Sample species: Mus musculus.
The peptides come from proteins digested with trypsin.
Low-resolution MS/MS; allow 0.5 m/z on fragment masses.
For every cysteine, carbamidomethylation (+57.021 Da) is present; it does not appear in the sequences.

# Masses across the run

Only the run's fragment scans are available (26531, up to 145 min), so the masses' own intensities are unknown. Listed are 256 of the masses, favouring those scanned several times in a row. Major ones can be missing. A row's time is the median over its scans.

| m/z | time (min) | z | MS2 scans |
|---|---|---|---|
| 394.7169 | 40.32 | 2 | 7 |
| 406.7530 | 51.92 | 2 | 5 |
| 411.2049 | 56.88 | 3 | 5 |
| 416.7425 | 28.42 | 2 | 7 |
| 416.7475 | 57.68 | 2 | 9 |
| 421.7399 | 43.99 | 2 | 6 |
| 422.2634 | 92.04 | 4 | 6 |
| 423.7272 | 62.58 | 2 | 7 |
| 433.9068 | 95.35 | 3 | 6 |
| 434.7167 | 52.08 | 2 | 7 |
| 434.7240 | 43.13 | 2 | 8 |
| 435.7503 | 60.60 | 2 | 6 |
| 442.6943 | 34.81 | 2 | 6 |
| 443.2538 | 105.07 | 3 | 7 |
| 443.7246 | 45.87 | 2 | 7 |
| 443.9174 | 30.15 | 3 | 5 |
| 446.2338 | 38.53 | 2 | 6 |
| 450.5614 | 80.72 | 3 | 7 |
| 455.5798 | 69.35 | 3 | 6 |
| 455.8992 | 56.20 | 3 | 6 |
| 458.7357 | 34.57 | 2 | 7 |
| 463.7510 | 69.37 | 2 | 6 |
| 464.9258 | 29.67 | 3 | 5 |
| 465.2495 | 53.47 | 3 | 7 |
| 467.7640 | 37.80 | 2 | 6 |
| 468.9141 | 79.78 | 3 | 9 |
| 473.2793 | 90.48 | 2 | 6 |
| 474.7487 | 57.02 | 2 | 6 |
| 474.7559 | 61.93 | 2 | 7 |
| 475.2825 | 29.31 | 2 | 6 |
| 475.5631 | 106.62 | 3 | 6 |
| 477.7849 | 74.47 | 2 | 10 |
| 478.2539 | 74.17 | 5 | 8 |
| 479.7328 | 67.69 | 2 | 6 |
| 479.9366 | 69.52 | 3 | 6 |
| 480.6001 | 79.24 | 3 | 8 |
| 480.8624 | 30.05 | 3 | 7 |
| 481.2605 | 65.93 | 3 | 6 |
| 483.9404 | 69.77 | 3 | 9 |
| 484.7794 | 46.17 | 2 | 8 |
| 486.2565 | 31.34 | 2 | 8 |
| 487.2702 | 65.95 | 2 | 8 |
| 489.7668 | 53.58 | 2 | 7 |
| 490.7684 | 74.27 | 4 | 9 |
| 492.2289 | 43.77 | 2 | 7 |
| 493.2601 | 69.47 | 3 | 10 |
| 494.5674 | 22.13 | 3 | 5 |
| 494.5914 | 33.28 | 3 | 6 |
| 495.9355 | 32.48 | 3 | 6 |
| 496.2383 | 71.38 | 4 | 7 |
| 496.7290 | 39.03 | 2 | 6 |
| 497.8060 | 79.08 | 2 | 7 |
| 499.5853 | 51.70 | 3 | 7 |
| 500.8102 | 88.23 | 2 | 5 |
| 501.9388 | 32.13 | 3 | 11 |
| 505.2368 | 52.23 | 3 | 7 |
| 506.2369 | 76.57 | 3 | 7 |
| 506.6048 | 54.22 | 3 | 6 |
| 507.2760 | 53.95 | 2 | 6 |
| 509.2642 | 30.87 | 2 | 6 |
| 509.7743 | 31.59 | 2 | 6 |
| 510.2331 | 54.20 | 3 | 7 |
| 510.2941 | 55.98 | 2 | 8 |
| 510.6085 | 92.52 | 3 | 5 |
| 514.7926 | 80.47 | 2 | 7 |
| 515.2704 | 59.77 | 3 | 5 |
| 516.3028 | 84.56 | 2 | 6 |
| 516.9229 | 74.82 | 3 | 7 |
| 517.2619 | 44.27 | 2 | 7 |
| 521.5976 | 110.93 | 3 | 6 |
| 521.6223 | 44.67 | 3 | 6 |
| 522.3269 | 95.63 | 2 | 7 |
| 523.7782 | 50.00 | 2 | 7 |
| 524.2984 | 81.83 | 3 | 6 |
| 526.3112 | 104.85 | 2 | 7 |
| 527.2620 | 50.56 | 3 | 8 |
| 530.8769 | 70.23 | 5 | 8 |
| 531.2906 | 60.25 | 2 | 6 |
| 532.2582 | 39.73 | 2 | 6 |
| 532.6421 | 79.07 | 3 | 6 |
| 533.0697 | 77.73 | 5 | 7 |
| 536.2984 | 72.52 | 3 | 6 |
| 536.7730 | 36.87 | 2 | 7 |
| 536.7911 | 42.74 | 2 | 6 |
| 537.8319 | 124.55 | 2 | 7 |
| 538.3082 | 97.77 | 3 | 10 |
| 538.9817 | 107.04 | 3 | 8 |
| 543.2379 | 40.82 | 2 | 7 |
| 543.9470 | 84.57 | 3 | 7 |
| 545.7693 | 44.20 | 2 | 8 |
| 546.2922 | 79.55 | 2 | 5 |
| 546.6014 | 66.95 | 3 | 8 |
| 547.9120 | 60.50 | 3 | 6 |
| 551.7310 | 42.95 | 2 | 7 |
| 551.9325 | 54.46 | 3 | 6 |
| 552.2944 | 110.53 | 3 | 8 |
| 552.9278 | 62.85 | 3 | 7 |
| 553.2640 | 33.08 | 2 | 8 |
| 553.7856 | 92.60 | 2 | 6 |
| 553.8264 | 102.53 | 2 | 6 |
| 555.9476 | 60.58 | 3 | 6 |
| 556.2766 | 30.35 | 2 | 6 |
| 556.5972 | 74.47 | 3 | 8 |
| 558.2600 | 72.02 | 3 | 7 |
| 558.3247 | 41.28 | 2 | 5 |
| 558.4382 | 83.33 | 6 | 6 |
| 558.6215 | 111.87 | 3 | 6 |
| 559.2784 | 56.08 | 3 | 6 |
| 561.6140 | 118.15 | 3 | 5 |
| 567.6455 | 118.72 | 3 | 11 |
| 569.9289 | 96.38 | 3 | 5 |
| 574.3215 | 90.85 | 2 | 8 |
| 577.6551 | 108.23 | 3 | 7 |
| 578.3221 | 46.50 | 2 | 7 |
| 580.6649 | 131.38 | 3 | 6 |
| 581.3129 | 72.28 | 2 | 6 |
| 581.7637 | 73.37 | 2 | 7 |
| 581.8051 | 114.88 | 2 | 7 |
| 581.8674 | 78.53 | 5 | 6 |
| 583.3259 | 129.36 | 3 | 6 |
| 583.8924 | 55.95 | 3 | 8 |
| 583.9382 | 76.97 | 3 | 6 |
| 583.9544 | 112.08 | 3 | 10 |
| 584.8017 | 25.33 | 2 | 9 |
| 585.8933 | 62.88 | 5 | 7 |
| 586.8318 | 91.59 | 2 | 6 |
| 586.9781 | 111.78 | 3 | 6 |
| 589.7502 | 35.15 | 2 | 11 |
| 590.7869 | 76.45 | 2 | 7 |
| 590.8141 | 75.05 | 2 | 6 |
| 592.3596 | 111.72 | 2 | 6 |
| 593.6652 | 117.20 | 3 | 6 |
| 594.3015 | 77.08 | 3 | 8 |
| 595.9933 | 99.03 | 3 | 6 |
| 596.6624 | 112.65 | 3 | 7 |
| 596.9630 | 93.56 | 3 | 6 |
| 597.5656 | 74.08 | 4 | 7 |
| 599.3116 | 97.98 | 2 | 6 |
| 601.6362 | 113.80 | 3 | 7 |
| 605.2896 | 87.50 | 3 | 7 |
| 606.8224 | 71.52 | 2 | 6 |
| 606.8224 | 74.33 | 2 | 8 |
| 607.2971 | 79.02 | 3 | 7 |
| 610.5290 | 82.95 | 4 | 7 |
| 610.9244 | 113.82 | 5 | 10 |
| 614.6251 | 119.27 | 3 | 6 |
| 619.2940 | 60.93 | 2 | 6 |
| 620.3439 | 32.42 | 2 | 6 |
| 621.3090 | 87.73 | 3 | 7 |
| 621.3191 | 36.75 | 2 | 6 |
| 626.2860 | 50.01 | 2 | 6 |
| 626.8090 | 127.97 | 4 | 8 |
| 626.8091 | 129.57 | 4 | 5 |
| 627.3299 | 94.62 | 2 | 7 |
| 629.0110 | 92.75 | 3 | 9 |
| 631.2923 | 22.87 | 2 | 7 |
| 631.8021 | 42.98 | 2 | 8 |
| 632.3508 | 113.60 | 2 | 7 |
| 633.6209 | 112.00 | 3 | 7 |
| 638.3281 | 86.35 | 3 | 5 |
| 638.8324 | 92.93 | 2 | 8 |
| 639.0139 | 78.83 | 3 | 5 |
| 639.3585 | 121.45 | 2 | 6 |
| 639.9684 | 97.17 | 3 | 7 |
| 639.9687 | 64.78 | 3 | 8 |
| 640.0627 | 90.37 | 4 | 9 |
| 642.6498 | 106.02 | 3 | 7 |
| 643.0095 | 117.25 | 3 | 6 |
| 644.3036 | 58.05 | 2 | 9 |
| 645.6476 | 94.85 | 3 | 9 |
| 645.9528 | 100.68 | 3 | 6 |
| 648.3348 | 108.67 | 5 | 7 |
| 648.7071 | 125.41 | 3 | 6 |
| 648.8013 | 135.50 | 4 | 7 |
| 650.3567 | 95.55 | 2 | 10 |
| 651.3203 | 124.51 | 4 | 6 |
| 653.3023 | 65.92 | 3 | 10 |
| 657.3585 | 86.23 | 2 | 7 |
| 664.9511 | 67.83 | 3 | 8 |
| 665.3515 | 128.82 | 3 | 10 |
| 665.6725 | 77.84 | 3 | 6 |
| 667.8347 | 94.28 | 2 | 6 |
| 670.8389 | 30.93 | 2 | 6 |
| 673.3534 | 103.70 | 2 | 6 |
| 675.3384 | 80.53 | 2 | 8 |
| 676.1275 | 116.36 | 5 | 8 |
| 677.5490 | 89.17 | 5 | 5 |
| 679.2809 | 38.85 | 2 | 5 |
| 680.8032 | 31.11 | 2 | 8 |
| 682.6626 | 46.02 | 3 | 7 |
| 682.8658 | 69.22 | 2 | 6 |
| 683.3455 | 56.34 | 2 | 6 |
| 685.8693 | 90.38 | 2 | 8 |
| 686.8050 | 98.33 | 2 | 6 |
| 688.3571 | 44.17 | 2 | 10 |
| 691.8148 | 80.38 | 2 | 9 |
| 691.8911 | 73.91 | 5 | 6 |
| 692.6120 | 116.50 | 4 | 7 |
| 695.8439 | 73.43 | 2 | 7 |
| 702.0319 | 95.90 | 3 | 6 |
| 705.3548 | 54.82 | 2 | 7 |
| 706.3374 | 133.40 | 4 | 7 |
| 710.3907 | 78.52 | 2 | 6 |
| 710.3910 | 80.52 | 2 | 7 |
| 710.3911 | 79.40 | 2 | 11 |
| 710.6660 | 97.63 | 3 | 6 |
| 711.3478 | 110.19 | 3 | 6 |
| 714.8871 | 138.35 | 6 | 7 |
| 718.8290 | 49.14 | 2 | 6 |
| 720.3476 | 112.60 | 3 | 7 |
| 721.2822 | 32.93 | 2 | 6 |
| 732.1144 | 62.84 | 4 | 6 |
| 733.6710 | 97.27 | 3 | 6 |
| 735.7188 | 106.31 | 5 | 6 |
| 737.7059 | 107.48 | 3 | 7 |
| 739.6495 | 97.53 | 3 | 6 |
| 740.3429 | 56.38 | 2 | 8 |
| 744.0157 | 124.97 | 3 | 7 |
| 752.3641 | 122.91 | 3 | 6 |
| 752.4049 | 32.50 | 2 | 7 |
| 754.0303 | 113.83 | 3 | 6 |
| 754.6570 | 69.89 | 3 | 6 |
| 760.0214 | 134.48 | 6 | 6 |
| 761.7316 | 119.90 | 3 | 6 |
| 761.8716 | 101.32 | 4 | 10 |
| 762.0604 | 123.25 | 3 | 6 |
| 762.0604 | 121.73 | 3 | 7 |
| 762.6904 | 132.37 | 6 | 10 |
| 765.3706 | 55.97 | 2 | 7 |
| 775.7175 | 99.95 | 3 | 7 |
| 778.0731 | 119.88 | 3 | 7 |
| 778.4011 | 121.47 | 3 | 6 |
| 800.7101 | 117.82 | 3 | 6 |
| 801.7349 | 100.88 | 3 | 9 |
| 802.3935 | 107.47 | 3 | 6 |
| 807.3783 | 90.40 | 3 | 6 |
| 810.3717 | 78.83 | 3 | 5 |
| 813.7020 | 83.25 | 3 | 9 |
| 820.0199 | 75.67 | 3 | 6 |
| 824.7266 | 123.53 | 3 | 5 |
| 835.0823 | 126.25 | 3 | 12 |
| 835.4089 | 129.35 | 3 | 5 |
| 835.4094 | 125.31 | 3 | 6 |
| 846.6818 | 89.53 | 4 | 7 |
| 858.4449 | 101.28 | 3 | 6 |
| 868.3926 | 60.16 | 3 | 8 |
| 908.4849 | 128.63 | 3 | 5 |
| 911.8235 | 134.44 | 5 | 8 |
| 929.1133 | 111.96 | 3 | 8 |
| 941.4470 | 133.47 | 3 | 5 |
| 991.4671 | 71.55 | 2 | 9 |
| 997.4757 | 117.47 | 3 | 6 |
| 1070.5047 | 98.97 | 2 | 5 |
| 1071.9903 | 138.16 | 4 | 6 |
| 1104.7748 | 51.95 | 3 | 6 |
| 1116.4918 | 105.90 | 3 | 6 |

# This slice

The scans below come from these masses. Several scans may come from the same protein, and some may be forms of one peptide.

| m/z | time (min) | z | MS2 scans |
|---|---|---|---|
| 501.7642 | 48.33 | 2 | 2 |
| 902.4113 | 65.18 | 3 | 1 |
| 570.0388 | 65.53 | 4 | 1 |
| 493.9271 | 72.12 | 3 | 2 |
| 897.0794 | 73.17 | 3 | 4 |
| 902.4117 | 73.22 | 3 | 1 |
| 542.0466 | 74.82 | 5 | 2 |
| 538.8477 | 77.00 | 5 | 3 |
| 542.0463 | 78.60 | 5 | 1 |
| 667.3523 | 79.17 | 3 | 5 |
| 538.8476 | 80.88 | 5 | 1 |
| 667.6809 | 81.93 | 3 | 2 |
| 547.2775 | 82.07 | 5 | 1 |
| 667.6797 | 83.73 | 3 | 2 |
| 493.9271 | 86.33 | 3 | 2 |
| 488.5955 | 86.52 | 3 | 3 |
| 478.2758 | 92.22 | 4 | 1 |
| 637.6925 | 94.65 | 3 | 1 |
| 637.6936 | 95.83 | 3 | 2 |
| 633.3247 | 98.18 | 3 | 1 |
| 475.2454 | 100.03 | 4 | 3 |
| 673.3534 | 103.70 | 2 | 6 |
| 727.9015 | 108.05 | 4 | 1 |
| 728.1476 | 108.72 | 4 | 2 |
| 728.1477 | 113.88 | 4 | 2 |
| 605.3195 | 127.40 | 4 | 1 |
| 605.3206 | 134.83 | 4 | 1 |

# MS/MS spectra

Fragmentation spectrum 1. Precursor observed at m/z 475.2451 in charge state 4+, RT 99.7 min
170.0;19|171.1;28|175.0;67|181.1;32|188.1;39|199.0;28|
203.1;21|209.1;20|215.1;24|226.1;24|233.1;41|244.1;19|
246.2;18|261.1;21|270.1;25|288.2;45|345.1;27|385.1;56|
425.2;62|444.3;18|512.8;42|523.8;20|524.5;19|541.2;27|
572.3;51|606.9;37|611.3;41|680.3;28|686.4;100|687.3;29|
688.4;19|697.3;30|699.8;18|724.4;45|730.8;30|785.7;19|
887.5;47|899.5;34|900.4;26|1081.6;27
Call: MELKPGDN[Deamidated]LNVNFHLR (0.45) or MELKPGDNLN[Deamidated]VNFHLR (0.40) or MELKPGDNLNVN[Deamidated]FHLR (0.05)
Explained peaks, taking the likeliest candidate:
| m/z | ion |
|---|---|
| 175.0 | y1 |
| 288.2 | y2 |
| 425.2 | y3 |
| 572.3 | y4 |
| 686.4 | y5 |
| 899.5 | y7 |
| 261.1 | b2 |
| 606.9 | b11^2 |
| 270.1 | y2-H2O |
| 233.1 | a2 |
| 687.3 | y5 isotope |

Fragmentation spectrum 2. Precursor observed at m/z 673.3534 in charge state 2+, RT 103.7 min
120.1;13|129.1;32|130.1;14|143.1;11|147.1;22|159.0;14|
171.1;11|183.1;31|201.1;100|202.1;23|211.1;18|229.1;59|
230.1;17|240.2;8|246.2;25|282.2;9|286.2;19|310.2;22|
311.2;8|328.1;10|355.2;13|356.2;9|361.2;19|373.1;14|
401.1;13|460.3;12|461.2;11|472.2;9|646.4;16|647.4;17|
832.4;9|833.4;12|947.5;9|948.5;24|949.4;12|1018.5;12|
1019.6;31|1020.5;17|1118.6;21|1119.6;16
Call: EVVADSVWVDVK (0.99)
Explained peaks:
| m/z | ion |
|---|---|
| 147.1 | y1 |
| 246.2 | y2 |
| 361.2 | y3 |
| 460.3 | y4 |
| 646.4 | y5 |
| 373.1 | y6^2 |
| 832.4 | y7 |
| 947.5 | y8 |
| 1018.5 | y9 |
| 229.1 | b2 |
| 328.1 | b3 |
| 129.1 | y1-H2O |
| 211.1 | b2-H2O |
| 310.2 | b3-H2O |
| 201.1 | a2 |
| 159.0 | imm(W) |

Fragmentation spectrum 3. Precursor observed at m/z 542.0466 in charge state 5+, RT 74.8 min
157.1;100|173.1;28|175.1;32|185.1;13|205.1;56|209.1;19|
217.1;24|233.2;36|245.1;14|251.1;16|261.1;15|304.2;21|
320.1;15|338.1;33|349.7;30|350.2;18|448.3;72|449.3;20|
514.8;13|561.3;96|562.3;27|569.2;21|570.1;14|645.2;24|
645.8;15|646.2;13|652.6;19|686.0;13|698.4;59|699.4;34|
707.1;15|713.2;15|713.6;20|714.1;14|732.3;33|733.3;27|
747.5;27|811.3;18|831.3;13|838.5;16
Call: TMEAHPYSTM[Oxidation]HN[Deamidated]SNNYLHLSVSR (0.30) or TMEAHPYSTM[Oxidation]HNSN[Deamidated]NYLHLSVSR (0.25) or TMEAHPYSTM[Oxidation]HNSNN[Deamidated]YLHLSVSR (0.20)
Explained peaks, taking the likeliest candidate:
| m/z | ion |
|---|---|
| 175.1 | y1 |
| 448.3 | y4 |
| 561.3 | y5 |
| 698.4 | y6 |
| 349.7 | y6^2 |
| 645.2 | y11^2 |
| 514.8 | y13^3 |
| 713.2 | y18^3 |
| 233.2 | b2 |
| 157.1 | y1-H2O |
| 205.1 | a2 |
| 449.3 | y4 isotope |
| 562.3 | y5 isotope |
| 699.4 | y6 isotope |

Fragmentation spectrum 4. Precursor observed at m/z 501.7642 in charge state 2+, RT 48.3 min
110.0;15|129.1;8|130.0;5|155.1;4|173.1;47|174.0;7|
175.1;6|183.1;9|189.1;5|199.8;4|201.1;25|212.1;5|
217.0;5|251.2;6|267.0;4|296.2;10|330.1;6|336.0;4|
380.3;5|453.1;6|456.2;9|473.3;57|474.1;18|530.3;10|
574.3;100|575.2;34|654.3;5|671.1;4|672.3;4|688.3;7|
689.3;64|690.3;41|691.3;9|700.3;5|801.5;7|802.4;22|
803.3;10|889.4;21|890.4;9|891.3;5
Call: LSIN[Deamidated]TPNSR (0.95)
Explained peaks:
| m/z | ion |
|---|---|
| 175.1 | y1 |
| 473.3 | y4 |
| 574.3 | y5 |
| 689.3 | y6 |
| 802.4 | y7 |
| 889.4 | y8 |
| 201.1 | b2 |
| 530.3 | b5 |
| 456.2 | y4-NH3 |
| 672.3 | y6-NH3 |
| 183.1 | b2-H2O |
| 296.2 | b3-H2O |
| 173.1 | a2 |
| 474.1 | y4 isotope |
| 575.2 | y5 isotope |
| 803.3 | y7 isotope |
| 890.4 | y8 isotope |

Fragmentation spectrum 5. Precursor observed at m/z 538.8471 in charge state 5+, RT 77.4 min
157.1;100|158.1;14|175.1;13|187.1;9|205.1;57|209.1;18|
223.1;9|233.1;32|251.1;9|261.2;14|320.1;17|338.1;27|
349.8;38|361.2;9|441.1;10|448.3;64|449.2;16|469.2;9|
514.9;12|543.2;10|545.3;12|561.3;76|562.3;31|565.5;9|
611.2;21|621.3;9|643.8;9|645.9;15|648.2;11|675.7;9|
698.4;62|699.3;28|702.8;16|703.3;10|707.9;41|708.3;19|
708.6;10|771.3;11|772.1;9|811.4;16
Call: TMEAHPYSTMHNSNN[Deamidated]YLHLSVSR (0.55) or TMEAHPYSTMHNSN[Deamidated]NYLHLSVSR (0.30) or TMEAHPYSTMHN[Deamidated]SNNYLHLSVSR (0.10)
Explained peaks, taking the likeliest candidate:
| m/z | ion |
|---|---|
| 175.1 | y1 |
| 361.2 | y3 |
| 448.3 | y4 |
| 561.3 | y5 |
| 698.4 | y6 |
| 349.8 | y6^2 |
| 811.4 | y7 |
| 545.3 | y9^2 |
| 645.9 | y11^2 |
| 702.8 | y12^2 |
| 469.2 | y12^3 |
| 514.9 | y13^3 |
| 707.9 | y18^3 |
| 233.1 | b2 |
| 643.8 | b11^2 |
| 157.1 | y1-H2O |
| 205.1 | a2 |
| 621.3 | y16^3 or b16-H2O^3 |
| 449.2 | y4 isotope |
| 562.3 | y5 isotope |
| 699.3 | y6 isotope |

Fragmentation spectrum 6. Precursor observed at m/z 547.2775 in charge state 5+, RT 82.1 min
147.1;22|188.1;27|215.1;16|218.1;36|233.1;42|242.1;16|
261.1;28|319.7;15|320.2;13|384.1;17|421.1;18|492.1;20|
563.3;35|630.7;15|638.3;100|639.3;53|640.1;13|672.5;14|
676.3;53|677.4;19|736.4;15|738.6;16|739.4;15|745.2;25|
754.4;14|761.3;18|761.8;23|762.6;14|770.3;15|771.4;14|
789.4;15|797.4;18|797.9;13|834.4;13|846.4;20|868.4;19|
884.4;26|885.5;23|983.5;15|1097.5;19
Call: MELKPGDNLNVNFHLRTDPGHEAK (0.90)
Explained peaks:
| m/z | ion |
|---|---|
| 147.1 | y1 |
| 218.1 | y2 |
| 638.3 | y6 |
| 761.8 | y13^2 |
| 261.1 | b2 |
| 736.4 | y7-NH3 |
| 754.4 | b7-NH3 |
| 233.1 | a2 |
| 319.7 | y6^2 or b6-H2O^2 |
| 868.4 | b8-NH3 or y15^2 |
| 639.3 | y6 isotope |

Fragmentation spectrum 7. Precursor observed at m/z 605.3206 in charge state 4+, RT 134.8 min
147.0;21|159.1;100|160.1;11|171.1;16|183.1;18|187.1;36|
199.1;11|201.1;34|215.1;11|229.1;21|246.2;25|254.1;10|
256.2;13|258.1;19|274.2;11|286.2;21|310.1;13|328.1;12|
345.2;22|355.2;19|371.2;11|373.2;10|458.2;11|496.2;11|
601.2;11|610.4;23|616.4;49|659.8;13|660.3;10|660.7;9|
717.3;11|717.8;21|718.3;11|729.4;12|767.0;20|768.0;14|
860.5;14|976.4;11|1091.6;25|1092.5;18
Relative to scan 2, the neutral mass is about 1072.56 Da heavier. Shared peaks include scan 2's b2, b3, y1 and y2.
Call: EVVADSVWVDVKDSCIGTLVVK (0.99)
Explained peaks:
| m/z | ion |
|---|---|
| 147.0 | y1 |
| 246.2 | y2 |
| 345.2 | y3 |
| 616.4 | y6 |
| 729.4 | y7 |
| 976.4 | y9 |
| 1091.6 | y10 |
| 610.4 | y11^2 |
| 659.8 | y12^2 |
| 717.8 | y13^2 |
| 767.0 | y14^2 |
| 229.1 | b2 |
| 328.1 | b3 |
| 601.2 | b6 |
| 310.1 | b3-H2O |
| 496.2 | b5-H2O |
| 201.1 | a2 |
| 371.2 | a4 |
| 159.1 | imm(W) |
| 1092.5 | y10 isotope |

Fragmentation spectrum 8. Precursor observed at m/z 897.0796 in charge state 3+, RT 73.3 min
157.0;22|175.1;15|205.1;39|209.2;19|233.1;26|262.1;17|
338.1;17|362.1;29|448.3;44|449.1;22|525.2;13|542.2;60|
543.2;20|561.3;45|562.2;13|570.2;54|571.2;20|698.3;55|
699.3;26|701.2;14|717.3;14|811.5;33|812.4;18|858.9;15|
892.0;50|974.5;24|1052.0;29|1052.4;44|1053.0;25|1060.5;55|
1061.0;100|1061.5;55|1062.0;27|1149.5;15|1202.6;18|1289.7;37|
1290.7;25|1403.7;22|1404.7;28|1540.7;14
Call: TMEAHPYSTMHNSNNYLHLSVSR (0.99)
Explained peaks:
| m/z | ion |
|---|---|
| 175.1 | y1 |
| 262.1 | y2 |
| 448.3 | y4 |
| 561.3 | y5 |
| 698.3 | y6 |
| 811.5 | y7 |
| 974.5 | y8 |
| 1202.6 | y10 |
| 1289.7 | y11 |
| 1403.7 | y12 |
| 1540.7 | y13 |
| 1061.0 | y18^2 |
| 233.1 | b2 |
| 362.1 | b3 |
| 570.2 | b5 |
| 1149.5 | b10 |
| 701.2 | b12^2 |
| 157.0 | y1-H2O |
| 205.1 | a2 |
| 542.2 | a5 |
| 1052.0 | y18-NH3^2 or y18-H2O^2 |
| 562.2 | y5 isotope |
| 571.2 | b5 isotope |
| 699.3 | y6 isotope |
| 812.4 | y7 isotope |
| 1290.7 | y11 isotope |

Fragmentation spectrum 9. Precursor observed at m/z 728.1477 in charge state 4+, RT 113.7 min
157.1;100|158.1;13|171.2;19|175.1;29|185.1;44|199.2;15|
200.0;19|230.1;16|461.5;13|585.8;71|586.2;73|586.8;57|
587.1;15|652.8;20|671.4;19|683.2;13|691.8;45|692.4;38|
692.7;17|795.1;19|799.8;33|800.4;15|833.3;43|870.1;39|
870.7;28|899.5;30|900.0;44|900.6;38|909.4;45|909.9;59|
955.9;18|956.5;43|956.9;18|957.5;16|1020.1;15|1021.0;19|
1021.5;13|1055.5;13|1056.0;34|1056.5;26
Call: ALTQDDGVAKLSINTPN[Deamidated]SRQPLTITVR (0.65) or ALTQDDGVAKLSIN[Deamidated]TPNSRQPLTITVR (0.05) or ALTQDDGVAKLSINTPNSRQ[Deamidated]PLTITVR (0.05)
Explained peaks, taking the likeliest candidate:
| m/z | ion |
|---|---|
| 175.1 | y1 |
| 585.8 | y10^2 |
| 691.8 | y12^2 |
| 799.8 | y14^2 |
| 899.5 | y16^2 |
| 956.5 | y17^2 |
| 1020.1 | y18^2 |
| 1055.5 | y19^2 |
| 909.4 | y25^3 |
| 185.1 | b2 |
| 800.4 | b8 |
| 870.7 | b17^2 |
| 1056.5 | b20^2 |
| 157.1 | a2 or y1-H2O |
| 683.2 | b7-H2O or y12-H2O^2 |

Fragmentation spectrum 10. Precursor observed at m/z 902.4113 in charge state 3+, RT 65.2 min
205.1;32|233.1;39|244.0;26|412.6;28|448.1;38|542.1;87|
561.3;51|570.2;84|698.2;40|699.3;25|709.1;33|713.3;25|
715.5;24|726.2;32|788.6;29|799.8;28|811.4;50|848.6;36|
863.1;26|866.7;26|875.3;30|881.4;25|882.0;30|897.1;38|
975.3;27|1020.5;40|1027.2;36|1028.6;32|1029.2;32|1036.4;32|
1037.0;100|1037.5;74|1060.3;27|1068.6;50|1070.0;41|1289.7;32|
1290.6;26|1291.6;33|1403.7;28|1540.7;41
Against scan 8, this peptide measures about 16.00 Da heavier. Shared peaks include scan 8's b5, y4, y5, y6, y7, y11, y12 and y13. Shifted by that mass, divided by the ion's charge: scan 8's b12^2 to 709.1, y18^2 to 1068.6.
Call: TMEAHPYSTM[Oxidation]HNSNNYLHLSVSR (0.90)
Explained peaks:
| m/z | ion |
|---|---|
| 448.1 | y4 |
| 561.3 | y5 |
| 698.2 | y6 |
| 811.4 | y7 |
| 1289.7 | y11 |
| 1403.7 | y12 |
| 1540.7 | y13 |
| 1068.6 | y18^2 |
| 233.1 | b2 |
| 570.2 | b5 |
| 709.1 | b12^2 |
| 866.7 | b15^2 |
| 205.1 | a2 |
| 1290.6 | y11 isotope |

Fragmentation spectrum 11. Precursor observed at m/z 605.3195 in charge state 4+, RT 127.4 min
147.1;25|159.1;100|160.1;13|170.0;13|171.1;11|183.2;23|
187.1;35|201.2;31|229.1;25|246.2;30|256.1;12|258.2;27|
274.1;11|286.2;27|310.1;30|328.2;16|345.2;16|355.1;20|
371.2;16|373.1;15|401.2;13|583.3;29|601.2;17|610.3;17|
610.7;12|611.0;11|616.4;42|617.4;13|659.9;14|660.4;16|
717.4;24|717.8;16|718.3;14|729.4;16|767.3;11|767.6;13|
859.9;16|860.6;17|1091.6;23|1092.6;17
The same precursor as scan 7, but 7 min earlier. The peaks in common include scan 7's y3, y6, y7, y10, y11^2, y12^2, y13^2 and y14^2.
Call: EVVADSVWVDVKDSCIGTLVVK (0.99)
Explained peaks:
| m/z | ion |
|---|---|
| 147.1 | y1 |
| 246.2 | y2 |
| 345.2 | y3 |
| 616.4 | y6 |
| 729.4 | y7 |
| 1091.6 | y10 |
| 610.3 | y11^2 |
| 659.9 | y12^2 |
| 717.4 | y13^2 |
| 767.3 | y14^2 |
| 859.9 | y15^2 |
| 229.1 | b2 |
| 310.1 | b3-H2O |
| 583.3 | b6-H2O |
| 201.2 | a2 |
| 371.2 | a4 |
| 328.2 | b3 or y3-NH3 |
| 159.1 | imm(W) |
| 617.4 | y6 isotope |
| 1092.6 | y10 isotope |

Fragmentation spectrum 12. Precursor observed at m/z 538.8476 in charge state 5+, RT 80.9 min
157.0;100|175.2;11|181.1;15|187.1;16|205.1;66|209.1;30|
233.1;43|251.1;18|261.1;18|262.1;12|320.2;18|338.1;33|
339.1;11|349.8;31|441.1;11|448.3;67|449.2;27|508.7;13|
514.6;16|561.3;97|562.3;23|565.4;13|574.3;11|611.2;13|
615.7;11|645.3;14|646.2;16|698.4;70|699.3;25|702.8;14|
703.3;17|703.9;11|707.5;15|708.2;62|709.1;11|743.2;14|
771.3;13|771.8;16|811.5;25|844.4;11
Relative to scan 8, the neutral mass is about 0.98 Da heavier. Shared peaks include scan 8's b2, y1, y4, y5, y6 and y7.
Call: TMEAHPYSTMHN[Deamidated]SNNYLHLSVSR (0.65) or TMEAHPYSTMHNSN[Deamidated]NYLHLSVSR (0.15) or TMEAHPYSTMHNSNN[Deamidated]YLHLSVSR (0.15)
Explained peaks, taking the likeliest candidate:
| m/z | ion |
|---|---|
| 175.2 | y1 |
| 181.1 | y3^2 |
| 448.3 | y4 |
| 561.3 | y5 |
| 698.4 | y6 |
| 349.8 | y6^2 |
| 811.5 | y7 |
| 645.3 | y11^2 |
| 702.8 | y12^2 |
| 514.6 | y13^3 |
| 233.1 | b2 |
| 157.0 | y1-H2O |
| 205.1 | a2 |
| 449.2 | y4 isotope |
| 562.3 | y5 isotope |
| 699.3 | y6 isotope |

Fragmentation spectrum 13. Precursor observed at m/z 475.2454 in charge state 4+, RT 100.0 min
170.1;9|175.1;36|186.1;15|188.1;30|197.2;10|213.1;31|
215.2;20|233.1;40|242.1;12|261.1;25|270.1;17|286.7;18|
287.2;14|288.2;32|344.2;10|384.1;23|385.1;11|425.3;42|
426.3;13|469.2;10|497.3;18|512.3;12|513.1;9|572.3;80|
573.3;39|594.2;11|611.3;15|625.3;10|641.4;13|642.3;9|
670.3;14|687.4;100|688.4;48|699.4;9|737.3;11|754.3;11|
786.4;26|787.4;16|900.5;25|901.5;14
Call: MELKPGDNLNVN[Deamidated]FHLR (0.98)
Explained peaks:
| m/z | ion |
|---|---|
| 175.1 | y1 |
| 288.2 | y2 |
| 425.3 | y3 |
| 213.1 | y3^2 |
| 572.3 | y4 |
| 286.7 | y4^2 |
| 687.4 | y5 |
| 344.2 | y5^2 |
| 786.4 | y6 |
| 900.5 | y7 |
| 261.1 | b2 |
| 737.3 | b13^2 |
| 670.3 | y5-NH3 |
| 641.4 | y11-H2O^2 |
| 233.1 | a2 |
| 426.3 | y3 isotope |
| 573.3 | y4 isotope |
| 688.4 | y5 isotope |
| 787.4 | y6 isotope |
| 901.5 | y7 isotope |

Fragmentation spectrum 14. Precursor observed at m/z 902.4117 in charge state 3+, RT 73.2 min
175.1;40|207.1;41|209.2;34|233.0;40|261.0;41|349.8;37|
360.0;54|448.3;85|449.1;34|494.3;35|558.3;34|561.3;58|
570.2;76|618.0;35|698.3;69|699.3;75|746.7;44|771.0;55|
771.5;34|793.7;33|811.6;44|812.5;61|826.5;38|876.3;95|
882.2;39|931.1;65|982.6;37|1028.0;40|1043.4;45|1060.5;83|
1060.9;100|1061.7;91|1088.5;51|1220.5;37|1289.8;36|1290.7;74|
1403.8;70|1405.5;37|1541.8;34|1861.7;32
The same precursor as scan 10, but 8 min later. Shared peaks include scan 10's b2, b5, y4, y5, y6, y7 and y12.
Call: TMEAHPYSTM[Oxidation]HNSNNYLHLSVSR (0.90) or TM[Oxidation]EAHPYSTMHNSNNYLHLSVSR (0.10)
Explained peaks, taking the likeliest candidate:
| m/z | ion |
|---|---|
| 175.1 | y1 |
| 448.3 | y4 |
| 561.3 | y5 |
| 698.3 | y6 |
| 349.8 | y6^2 |
| 811.6 | y7 |
| 1088.5 | y9 |
| 1403.8 | y12 |
| 771.0 | y13^2 |
| 233.0 | b2 |
| 570.2 | b5 |
| 449.1 | y4 isotope |

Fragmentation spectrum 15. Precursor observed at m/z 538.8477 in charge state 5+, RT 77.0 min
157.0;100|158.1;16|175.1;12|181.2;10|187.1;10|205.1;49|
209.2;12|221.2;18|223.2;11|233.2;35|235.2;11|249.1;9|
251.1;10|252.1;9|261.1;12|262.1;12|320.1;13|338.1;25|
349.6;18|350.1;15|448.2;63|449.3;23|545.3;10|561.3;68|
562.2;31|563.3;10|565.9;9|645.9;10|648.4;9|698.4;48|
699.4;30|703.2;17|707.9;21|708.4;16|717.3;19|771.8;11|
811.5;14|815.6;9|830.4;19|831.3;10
Call: TMEAHPYSTMHNSNN[Deamidated]YLHLSVSR (0.50) or TMEAHPYSTMHNSN[Deamidated]NYLHLSVSR (0.30) or TMEAHPYSTMHN[Deamidated]SNNYLHLSVSR (0.15)
Explained peaks, taking the likeliest candidate:
| m/z | ion |
|---|---|
| 175.1 | y1 |
| 262.1 | y2 |
| 181.2 | y3^2 |
| 448.2 | y4 |
| 561.3 | y5 |
| 698.4 | y6 |
| 811.5 | y7 |
| 545.3 | y9^2 |
| 645.9 | y11^2 |
| 233.2 | b2 |
| 830.4 | b7 |
| 157.0 | y1-H2O |
| 205.1 | a2 |
| 449.3 | y4 isotope |
| 562.2 | y5 isotope |
| 831.3 | b7 isotope |

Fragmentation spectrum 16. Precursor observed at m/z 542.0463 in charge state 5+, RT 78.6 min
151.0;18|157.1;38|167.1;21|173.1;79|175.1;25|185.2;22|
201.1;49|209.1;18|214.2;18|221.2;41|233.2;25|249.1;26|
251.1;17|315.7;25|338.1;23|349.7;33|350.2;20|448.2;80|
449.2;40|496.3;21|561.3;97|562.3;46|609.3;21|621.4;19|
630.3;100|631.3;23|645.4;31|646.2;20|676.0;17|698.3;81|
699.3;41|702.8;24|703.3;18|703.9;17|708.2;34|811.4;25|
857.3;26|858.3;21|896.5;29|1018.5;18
Call: TMEAHPYSTM[Oxidation]HN[Deamidated]SNNYLHLSVSR (0.35) or TM[Oxidation]EAHPYSTMHN[Deamidated]SNNYLHLSVSR (0.35) or TM[Oxidation]EAHPYSTMHNSN[Deamidated]NYLHLSVSR (0.10) or TM[Oxidation]EAHPYSTMHNSNN[Deamidated]YLHLSVSR (0.05)
Explained peaks, taking the likeliest candidate:
| m/z | ion |
|---|---|
| 175.1 | y1 |
| 448.2 | y4 |
| 561.3 | y5 |
| 698.3 | y6 |
| 349.7 | y6^2 |
| 811.4 | y7 |
| 645.4 | y11^2 |
| 702.8 | y12^2 |
| 233.2 | b2 |
| 1018.5 | b9 |
| 157.1 | y1-H2O |
| 562.3 | y5 isotope |
| 699.3 | y6 isotope |

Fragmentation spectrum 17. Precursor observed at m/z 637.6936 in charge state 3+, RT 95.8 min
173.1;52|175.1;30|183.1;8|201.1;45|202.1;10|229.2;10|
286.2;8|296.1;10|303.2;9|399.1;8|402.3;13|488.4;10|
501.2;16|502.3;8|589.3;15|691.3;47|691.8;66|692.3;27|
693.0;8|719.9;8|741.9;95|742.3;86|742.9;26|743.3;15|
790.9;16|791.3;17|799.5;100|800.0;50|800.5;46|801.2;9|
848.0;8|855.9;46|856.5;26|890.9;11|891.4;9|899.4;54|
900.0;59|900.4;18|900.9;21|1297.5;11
Call: none found

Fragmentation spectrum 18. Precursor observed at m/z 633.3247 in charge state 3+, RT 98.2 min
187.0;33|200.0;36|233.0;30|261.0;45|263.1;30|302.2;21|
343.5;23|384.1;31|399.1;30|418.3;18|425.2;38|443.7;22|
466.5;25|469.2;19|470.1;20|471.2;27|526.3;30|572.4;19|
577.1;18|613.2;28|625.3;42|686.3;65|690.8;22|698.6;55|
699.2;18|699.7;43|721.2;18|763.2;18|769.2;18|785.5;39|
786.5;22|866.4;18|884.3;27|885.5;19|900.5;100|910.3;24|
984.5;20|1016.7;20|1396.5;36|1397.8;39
Same neutral mass as scan 13, at another charge, but 2 min earlier. A modification may sit on another residue here, which would move the fragments between the two sites. The peaks in common include that scan's b2, y3, y4 and y7.
Call: MELKPGDNLN[Deamidated]VNFHLR (0.95)
Explained peaks:
| m/z | ion |
|---|---|
| 425.2 | y3 |
| 572.4 | y4 |
| 686.3 | y5 |
| 785.5 | y6 |
| 900.5 | y7 |
| 1396.5 | y12 |
| 698.6 | y12^2 |
| 466.5 | y12^3 |
| 763.2 | y13^2 |
| 884.3 | y15^2 |
| 261.0 | b2 |
| 443.7 | b8^2 |
| 233.0 | a2 |
| 613.2 | y10-NH3^2 or y10-H2O^2 |
| 786.5 | y6 isotope |

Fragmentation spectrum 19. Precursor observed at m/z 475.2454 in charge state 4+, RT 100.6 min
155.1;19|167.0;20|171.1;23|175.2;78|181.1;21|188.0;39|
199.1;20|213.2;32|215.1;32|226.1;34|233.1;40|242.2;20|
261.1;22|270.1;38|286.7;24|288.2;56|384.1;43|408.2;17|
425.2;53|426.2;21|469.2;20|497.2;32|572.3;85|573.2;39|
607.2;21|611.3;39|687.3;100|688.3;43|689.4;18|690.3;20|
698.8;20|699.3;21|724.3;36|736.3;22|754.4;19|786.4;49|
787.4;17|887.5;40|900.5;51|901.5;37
The same precursor as scan 13. Recurring here: scan 13's y2, y3, y3^2, y4, y4^2, y5, y6 and y7.
Call: MELKPGDNLNVN[Deamidated]FHLR (0.98)
Explained peaks:
| m/z | ion |
|---|---|
| 175.2 | y1 |
| 288.2 | y2 |
| 425.2 | y3 |
| 213.2 | y3^2 |
| 572.3 | y4 |
| 286.7 | y4^2 |
| 687.3 | y5 |
| 786.4 | y6 |
| 900.5 | y7 |
| 699.3 | y12^2 |
| 261.1 | b2 |
| 270.1 | y2-H2O |
| 408.2 | y3-NH3 |
| 233.1 | a2 |
| 690.3 | y12-NH3^2 or y12-H2O^2 |
| 573.2 | y4 isotope |
| 688.3 | y5 isotope |
| 787.4 | y6 isotope |
| 901.5 | y7 isotope |

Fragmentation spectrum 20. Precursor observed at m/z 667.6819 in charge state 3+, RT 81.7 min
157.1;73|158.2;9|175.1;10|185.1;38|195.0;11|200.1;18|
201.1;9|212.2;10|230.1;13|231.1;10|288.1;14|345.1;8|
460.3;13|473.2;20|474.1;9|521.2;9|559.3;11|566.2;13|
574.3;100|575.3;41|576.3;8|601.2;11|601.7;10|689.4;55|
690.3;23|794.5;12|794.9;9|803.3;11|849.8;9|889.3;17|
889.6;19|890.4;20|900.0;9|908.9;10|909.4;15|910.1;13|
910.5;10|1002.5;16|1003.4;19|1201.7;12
Compared with scan 4, this peptide measures about 998.51 Da heavier. Recurring here: scan 4's y1, y4, y5 and y6.
Call: ALTQDDGVAKLSIN[Deamidated]TPNSR (0.90) or ALTQDDGVAKLSINTPN[Deamidated]SR (0.05)
Explained peaks, taking the likeliest candidate:
| m/z | ion |
|---|---|
| 175.1 | y1 |
| 473.2 | y4 |
| 574.3 | y5 |
| 689.4 | y6 |
| 345.1 | y6^2 |
| 1002.5 | y9 |
| 566.2 | y10^2 |
| 1201.7 | y11 |
| 601.2 | y11^2 |
| 794.5 | y15^2 |
| 909.4 | y17^2 |
| 185.1 | b2 |
| 900.0 | y17-H2O^2 |
| 157.1 | a2 or y1-H2O |
| 575.3 | y5 isotope |
| 690.3 | y6 isotope |

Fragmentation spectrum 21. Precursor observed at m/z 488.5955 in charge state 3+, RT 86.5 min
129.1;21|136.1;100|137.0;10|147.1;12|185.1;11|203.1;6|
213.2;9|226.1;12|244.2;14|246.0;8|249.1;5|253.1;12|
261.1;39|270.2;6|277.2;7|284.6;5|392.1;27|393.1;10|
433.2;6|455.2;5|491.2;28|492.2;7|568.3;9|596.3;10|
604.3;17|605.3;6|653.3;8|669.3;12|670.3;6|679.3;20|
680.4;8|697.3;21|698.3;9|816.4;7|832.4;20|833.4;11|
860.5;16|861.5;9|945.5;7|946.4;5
Call: IRYYTYLVMNK (0.99)
Explained peaks:
| m/z | ion |
|---|---|
| 147.1 | y1 |
| 261.1 | y2 |
| 392.1 | y3 |
| 491.2 | y4 |
| 246.0 | y4^2 |
| 604.3 | y5 |
| 270.2 | b2 |
| 433.2 | b3 |
| 596.3 | b4 |
| 697.3 | b5 |
| 860.5 | b6 |
| 129.1 | y1-H2O |
| 244.2 | y2-NH3 |
| 253.1 | b2-NH3 |
| 679.3 | b5-H2O |
| 568.3 | a4 |
| 136.1 | imm(Y) |
| 393.1 | y3 isotope |
| 492.2 | y4 isotope |
| 605.3 | y5 isotope |
| 680.4 | b5-H2O isotope |
| 698.3 | b5 isotope |
| 861.5 | b6 isotope |

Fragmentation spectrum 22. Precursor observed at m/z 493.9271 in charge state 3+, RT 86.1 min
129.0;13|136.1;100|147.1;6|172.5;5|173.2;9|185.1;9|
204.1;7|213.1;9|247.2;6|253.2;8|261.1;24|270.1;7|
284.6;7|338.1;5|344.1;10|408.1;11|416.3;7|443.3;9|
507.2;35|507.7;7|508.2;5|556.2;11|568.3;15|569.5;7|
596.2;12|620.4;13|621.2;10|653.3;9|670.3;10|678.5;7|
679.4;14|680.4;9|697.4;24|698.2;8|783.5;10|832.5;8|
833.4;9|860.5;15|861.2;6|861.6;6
Compared with scan 21, the neutral mass is about 15.99 Da heavier. The peaks in common include scan 21's b2, b4, b5, b6, y1 and y2. Moved by the same mass: that scan's y3 to 408.1, y4 to 507.2, y5 to 620.4.
Call: IRYYTYLVM[Oxidation]NK (0.99)
Explained peaks:
| m/z | ion |
|---|---|
| 147.1 | y1 |
| 261.1 | y2 |
| 408.1 | y3 |
| 507.2 | y4 |
| 620.4 | y5 |
| 783.5 | y6 |
| 270.1 | b2 |
| 596.2 | b4 |
| 697.4 | b5 |
| 860.5 | b6 |
| 129.0 | y1-H2O |
| 253.2 | b2-NH3 |
| 416.3 | b3-NH3 |
| 679.4 | b5-H2O |
| 136.1 | imm(Y) |

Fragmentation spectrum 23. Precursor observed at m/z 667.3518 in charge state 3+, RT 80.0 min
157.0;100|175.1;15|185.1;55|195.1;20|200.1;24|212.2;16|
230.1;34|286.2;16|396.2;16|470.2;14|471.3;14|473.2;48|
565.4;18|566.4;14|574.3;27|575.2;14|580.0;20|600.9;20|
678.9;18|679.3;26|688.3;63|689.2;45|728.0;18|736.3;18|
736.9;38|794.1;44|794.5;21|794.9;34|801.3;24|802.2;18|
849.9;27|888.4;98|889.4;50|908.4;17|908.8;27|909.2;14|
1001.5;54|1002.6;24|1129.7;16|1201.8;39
Against scan 20, the neutral mass is about 0.99 Da lighter. Recurring here: scan 20's b2, y1, y4, y5 and y15^2.
Call: ALTQDDGVAKLSINTPNSR (0.99)
Explained peaks:
| m/z | ion |
|---|---|
| 175.1 | y1 |
| 473.2 | y4 |
| 574.3 | y5 |
| 688.3 | y6 |
| 801.3 | y7 |
| 888.4 | y8 |
| 1001.5 | y9 |
| 1129.7 | y10 |
| 565.4 | y10^2 |
| 679.3 | y13^2 |
| 736.9 | y14^2 |
| 794.1 | y15^2 |
| 908.8 | y17^2 |
| 185.1 | b2 |
| 286.2 | b3 |
| 396.2 | b4-H2O |
| 157.0 | y1-H2O or a2 |
| 889.4 | y8 isotope |
| 1002.6 | y9 isotope |

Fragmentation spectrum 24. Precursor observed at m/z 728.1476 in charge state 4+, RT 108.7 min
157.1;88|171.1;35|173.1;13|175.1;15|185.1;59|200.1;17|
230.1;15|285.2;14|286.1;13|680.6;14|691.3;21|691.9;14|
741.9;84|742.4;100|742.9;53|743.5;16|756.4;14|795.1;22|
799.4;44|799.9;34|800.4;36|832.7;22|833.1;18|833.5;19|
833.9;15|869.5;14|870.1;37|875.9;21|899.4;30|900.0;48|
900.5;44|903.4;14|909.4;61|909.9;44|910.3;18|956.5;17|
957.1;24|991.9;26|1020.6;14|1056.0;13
Call: ALTQDDGVAKLSIN[Deamidated]TPNSRQPLTITVR (0.35) or ALTQDDGVAKLSINTPNSR[Deamidated]QPLTITVR (0.25) or ALTQDDGVAKLSINTPN[Deamidated]SRQPLTITVR (0.10) or ALTQDDGVAKLSINTPNSRQ[Deamidated]PLTITVR (0.05)
Explained peaks, taking the likeliest candidate:
| m/z | ion |
|---|---|
| 175.1 | y1 |
| 691.3 | y12^2 |
| 742.4 | y13^2 |
| 799.9 | y14^2 |
| 899.4 | y16^2 |
| 1020.6 | y18^2 |
| 680.6 | y18^3 |
| 833.1 | y23^3 |
| 909.4 | y25^3 |
| 185.1 | b2 |
| 991.9 | b19^2 |
| 157.1 | a2 or y1-H2O |
| 1056.0 | b20^2 or y19^2 |

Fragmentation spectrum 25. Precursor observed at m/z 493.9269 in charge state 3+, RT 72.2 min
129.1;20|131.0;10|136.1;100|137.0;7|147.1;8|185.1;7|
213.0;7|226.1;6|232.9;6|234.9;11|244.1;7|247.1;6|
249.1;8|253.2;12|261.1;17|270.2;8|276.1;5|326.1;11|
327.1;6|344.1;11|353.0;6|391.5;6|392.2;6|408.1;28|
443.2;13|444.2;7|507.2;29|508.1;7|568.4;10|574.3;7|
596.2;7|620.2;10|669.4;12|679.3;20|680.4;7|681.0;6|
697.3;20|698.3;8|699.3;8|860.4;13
The same precursor as scan 22, but 14 min earlier. Shared peaks include that scan's b4, b5, b6, y1, y2, y3, y4 and y5.
Call: IRYYTYLVM[Oxidation]NK (0.99)
Explained peaks:
| m/z | ion |
|---|---|
| 147.1 | y1 |
| 261.1 | y2 |
| 131.0 | y2^2 |
| 408.1 | y3 |
| 507.2 | y4 |
| 620.2 | y5 |
| 392.2 | y6^2 |
| 443.2 | y7^2 |
| 270.2 | b2 |
| 596.2 | b4 |
| 697.3 | b5 |
| 860.4 | b6 |
| 129.1 | y1-H2O |
| 244.1 | y2-NH3 |
| 679.3 | b5-H2O |
| 669.4 | a5 |
| 136.1 | imm(Y) |
| 508.1 | y4 isotope |
| 680.4 | b5-H2O isotope |
| 698.3 | b5 isotope |

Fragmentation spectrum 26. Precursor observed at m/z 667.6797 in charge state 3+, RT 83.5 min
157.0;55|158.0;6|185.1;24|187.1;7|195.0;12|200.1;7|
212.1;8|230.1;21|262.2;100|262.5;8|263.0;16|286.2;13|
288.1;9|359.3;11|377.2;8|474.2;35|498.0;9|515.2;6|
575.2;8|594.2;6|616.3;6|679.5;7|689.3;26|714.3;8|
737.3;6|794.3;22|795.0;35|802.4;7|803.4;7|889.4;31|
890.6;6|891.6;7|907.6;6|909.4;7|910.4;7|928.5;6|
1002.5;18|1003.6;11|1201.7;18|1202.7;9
The same precursor as scan 20, but 2 min later. A modification may sit on another residue here, which would move the fragments between the two sites. Recurring here: scan 20's b2, y6, y9, y11 and y15^2.
Call: ALTQDDGVAKLSINTPN[Deamidated]SR (0.99)
Explained peaks:
| m/z | ion |
|---|---|
| 262.2 | y2 |
| 377.2 | y3 |
| 474.2 | y4 |
| 575.2 | y5 |
| 288.1 | y5^2 |
| 689.3 | y6 |
| 802.4 | y7 |
| 889.4 | y8 |
| 1002.5 | y9 |
| 1201.7 | y11 |
| 679.5 | y13^2 |
| 794.3 | y15^2 |
| 185.1 | b2 |
| 286.2 | b3 |
| 714.3 | b14^2 |
| 359.3 | y3-H2O |
| 616.3 | a6 |
| 157.0 | a2 or y1-H2O |
| 890.6 | y8 isotope |
| 1003.6 | y9 isotope |
| 1202.7 | y11 isotope |

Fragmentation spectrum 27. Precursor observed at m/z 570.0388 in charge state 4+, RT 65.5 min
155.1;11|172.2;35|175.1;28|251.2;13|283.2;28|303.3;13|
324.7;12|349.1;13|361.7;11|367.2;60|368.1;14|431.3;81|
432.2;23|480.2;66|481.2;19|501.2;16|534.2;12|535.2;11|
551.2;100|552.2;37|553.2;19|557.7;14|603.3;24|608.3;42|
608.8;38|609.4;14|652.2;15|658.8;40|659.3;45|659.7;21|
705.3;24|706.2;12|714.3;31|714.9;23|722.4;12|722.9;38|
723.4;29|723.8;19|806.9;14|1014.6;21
Call: DNHLAPGQQTTLRIEGN[Deamidated]QGAR (0.85) or DNHLAPGQQTTLRIEGNQ[Deamidated]GAR (0.15)
Explained peaks, taking the likeliest candidate:
| m/z | ion |
|---|---|
| 175.1 | y1 |
| 303.3 | y3 |
| 431.3 | y4 |
| 603.3 | y6 |
| 501.2 | y9^2 |
| 557.7 | y10^2 |
| 608.3 | y11^2 |
| 658.8 | y12^2 |
| 722.9 | y13^2 |
| 367.2 | b3 |
| 480.2 | b4 |
| 551.2 | b5 |
| 324.7 | b6^2 |
| 705.3 | b7 |
| 349.1 | b3-H2O |
| 534.2 | b5-NH3 |
| 368.1 | b3 isotope |
| 432.2 | y4 isotope |
| 552.2 | b5 isotope |
| 706.2 | b7 isotope |

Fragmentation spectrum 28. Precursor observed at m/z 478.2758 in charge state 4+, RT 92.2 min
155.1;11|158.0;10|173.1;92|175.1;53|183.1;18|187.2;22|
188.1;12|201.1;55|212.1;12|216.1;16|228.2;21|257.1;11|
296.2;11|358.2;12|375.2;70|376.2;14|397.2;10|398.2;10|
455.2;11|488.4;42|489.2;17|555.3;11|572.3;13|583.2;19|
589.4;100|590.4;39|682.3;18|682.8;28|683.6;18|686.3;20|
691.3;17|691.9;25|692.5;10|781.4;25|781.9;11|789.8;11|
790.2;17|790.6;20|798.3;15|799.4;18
Call: LSINTPNSRQPLTITVR (0.90)
Explained peaks:
| m/z | ion |
|---|---|
| 175.1 | y1 |
| 375.2 | y3 |
| 488.4 | y4 |
| 589.4 | y5 |
| 691.9 | y12^2 |
| 201.1 | b2 |
| 257.1 | y2-NH3 |
| 358.2 | y3-NH3 |
| 183.1 | b2-H2O |
| 296.2 | b3-H2O |
| 173.1 | a2 |
| 799.4 | y7 or y14^2 |
| 376.2 | y3 isotope |
| 489.2 | y4 isotope |
| 590.4 | y5 isotope |

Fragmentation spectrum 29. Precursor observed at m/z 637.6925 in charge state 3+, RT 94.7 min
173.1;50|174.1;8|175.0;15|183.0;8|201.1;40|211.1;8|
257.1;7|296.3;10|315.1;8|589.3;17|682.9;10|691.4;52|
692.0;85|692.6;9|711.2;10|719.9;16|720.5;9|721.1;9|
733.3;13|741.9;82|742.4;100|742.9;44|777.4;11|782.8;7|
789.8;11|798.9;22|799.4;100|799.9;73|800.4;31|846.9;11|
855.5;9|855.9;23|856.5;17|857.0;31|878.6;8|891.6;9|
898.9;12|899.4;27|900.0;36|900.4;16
Call: no reliable match

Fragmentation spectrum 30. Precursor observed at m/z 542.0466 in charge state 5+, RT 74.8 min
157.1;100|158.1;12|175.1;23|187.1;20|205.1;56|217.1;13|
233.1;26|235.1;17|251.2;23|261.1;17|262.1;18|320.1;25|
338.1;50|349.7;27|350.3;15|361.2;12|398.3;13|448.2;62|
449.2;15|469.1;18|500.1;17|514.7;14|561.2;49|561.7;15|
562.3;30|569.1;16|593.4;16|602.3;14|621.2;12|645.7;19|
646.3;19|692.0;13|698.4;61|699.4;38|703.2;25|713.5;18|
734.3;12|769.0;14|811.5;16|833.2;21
Call: TMEAHPYSTM[Oxidation]HNSN[Deamidated]NYLHLSVSR (0.45) or TM[Oxidation]EAHPYSTMHNSN[Deamidated]NYLHLSVSR (0.20) or TM[Oxidation]EAHPYSTMHNSNN[Deamidated]YLHLSVSR (0.20) or TM[Oxidation]EAHPYSTMHN[Deamidated]SNNYLHLSVSR (0.10)
Explained peaks, taking the likeliest candidate:
| m/z | ion |
|---|---|
| 175.1 | y1 |
| 262.1 | y2 |
| 361.2 | y3 |
| 448.2 | y4 |
| 561.2 | y5 |
| 698.4 | y6 |
| 349.7 | y6^2 |
| 811.5 | y7 |
| 602.3 | y10^2 |
| 646.3 | y11^2 |
| 703.2 | y12^2 |
| 233.1 | b2 |
| 157.1 | y1-H2O |
| 205.1 | a2 |
| 449.2 | y4 isotope |

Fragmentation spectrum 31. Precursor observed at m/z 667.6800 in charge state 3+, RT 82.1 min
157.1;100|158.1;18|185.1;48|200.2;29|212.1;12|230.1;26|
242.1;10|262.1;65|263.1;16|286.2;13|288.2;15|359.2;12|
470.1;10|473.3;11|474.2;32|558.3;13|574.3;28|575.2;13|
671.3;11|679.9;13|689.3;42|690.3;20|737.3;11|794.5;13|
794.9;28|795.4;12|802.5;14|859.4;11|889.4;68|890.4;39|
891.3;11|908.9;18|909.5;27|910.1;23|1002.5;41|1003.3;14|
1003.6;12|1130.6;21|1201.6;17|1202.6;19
Same precursor as scan 26. Shared peaks include scan 26's y5, y5^2, y6, y7, y8, y9, y11 and y13^2.
Call: ALTQDDGVAKLSINTPN[Deamidated]SR (0.98)
Explained peaks:
| m/z | ion |
|---|---|
| 262.1 | y2 |
| 474.2 | y4 |
| 575.2 | y5 |
| 288.2 | y5^2 |
| 689.3 | y6 |
| 802.5 | y7 |
| 889.4 | y8 |
| 1002.5 | y9 |
| 1130.6 | y10 |
| 1201.6 | y11 |
| 679.9 | y13^2 |
| 737.3 | y14^2 |
| 794.9 | y15^2 |
| 909.5 | y17^2 |
| 185.1 | b2 |
| 286.2 | b3 |
| 359.2 | y3-H2O |
| 558.3 | y5-NH3 |
| 157.1 | a2 or y1-H2O |
| 671.3 | y6-H2O or y13-NH3^2 |
| 690.3 | y6 isotope |
| 890.4 | y8 isotope |
| 1003.3 | y9 isotope |

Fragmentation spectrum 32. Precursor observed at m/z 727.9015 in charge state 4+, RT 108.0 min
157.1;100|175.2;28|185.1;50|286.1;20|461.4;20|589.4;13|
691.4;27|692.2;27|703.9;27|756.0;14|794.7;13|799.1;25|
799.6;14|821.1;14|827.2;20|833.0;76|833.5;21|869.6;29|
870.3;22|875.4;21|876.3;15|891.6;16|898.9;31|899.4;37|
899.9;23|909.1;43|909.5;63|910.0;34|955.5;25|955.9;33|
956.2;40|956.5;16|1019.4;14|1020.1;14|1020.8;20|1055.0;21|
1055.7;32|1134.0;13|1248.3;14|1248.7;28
Compared with scan 23, the neutral mass is about 908.54 Da heavier. The peaks in common include that scan's b2, b3 and y1. Moved by the same mass, divided by the ion's charge: that scan's y10^2 to 1019.4 (y18^2 here), y15^2 to 1248.3 (y23^2 here).
Call: ALTQDDGVAKLSINTPNSRQPLTITVR (0.99)
Explained peaks:
| m/z | ion |
|---|---|
| 175.2 | y1 |
| 589.4 | y5 |
| 691.4 | y12^2 |
| 799.1 | y14^2 |
| 899.4 | y16^2 |
| 955.9 | y17^2 |
| 1019.4 | y18^2 |
| 1055.0 | y19^2 |
| 1248.3 | y23^2 |
| 875.4 | y24^3 |
| 909.1 | y25^3 |
| 185.1 | b2 |
| 286.1 | b3 |
| 870.3 | b17^2 |
| 157.1 | a2 or y1-H2O |

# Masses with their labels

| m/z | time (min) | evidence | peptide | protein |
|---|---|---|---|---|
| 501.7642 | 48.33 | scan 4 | LSIN[Deamidated]TPNSR | C3 |
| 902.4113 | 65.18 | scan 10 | TMEAHPYSTM[Oxidation]HNSNNYLHLSVSR | C3 |
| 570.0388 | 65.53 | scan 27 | DNHLAPGQQTTLRIEGN[Deamidated]QGAR (site uncertain) | C3 |
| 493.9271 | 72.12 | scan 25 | IRYYTYLVM[Oxidation]NK | C3 |
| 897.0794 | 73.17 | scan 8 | TMEAHPYSTMHNSNNYLHLSVSR | C3 |
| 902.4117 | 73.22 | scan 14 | TMEAHPYSTM[Oxidation]HNSNNYLHLSVSR (site uncertain) | C3 |
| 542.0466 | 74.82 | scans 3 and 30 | TMEAHPYSTM[Oxidation]HNSN[Deamidated]NYLHLSVSR (site uncertain) | C3 |
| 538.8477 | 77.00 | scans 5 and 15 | TMEAHPYSTMHNSNN[Deamidated]YLHLSVSR (site uncertain) | C3 |
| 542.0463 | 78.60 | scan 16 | TMEAHPYSTM[Oxidation]HN[Deamidated]SNNYLHLSVSR (site uncertain) | C3 |
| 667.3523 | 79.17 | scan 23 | ALTQDDGVAKLSINTPNSR | C3 |
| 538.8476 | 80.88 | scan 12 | TMEAHPYSTMHN[Deamidated]SNNYLHLSVSR (site uncertain) | C3 |
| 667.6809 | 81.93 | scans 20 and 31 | ALTQDDGVAKLSINTPN[Deamidated]SR | C3 |
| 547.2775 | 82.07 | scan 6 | MELKPGDNLNVNFHLRTDPGHEAK | C3 |
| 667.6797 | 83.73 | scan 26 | ALTQDDGVAKLSINTPN[Deamidated]SR | C3 |
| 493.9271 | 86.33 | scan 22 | IRYYTYLVM[Oxidation]NK | C3 |
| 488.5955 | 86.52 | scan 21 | IRYYTYLVMNK | C3 |
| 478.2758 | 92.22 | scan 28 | LSINTPNSRQPLTITVR | C3 |
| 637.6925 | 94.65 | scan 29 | not assigned | - |
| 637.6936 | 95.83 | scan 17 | not assigned | - |
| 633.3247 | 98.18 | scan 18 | MELKPGDNLN[Deamidated]VNFHLR | C3 |
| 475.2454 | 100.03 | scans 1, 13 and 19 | MELKPGDNLNVN[Deamidated]FHLR | C3 |
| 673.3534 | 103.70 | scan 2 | EVVADSVWVDVK | C3 |
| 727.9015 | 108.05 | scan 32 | ALTQDDGVAKLSINTPNSRQPLTITVR | C3 |
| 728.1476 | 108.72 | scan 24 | ALTQDDGVAKLSIN[Deamidated]TPNSRQPLTITVR (only a guess) | C3, if the peptide is right |
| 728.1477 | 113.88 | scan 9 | ALTQDDGVAKLSINTPN[Deamidated]SRQPLTITVR (uncertain) | C3, if the peptide is right |
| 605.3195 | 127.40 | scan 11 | EVVADSVWVDVKDSCIGTLVVK | C3 |
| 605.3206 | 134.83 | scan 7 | EVVADSVWVDVKDSCIGTLVVK | C3 |

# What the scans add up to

- Scans 1, 2, 4, 5, 6, 7, 8, 10, 11, 12, 13, 14, 15, 16, 18, 19, 20, 21, 22, 23, 25, 26, 27, 28, 30, 31 and 32: 11 peptides of Complement C3 (C3, P01027). These scans cover residues 399-425, 440-497, 545-566 and 571-591 of its 1663 residues. Scans 3, 9 and 24 may belong here too.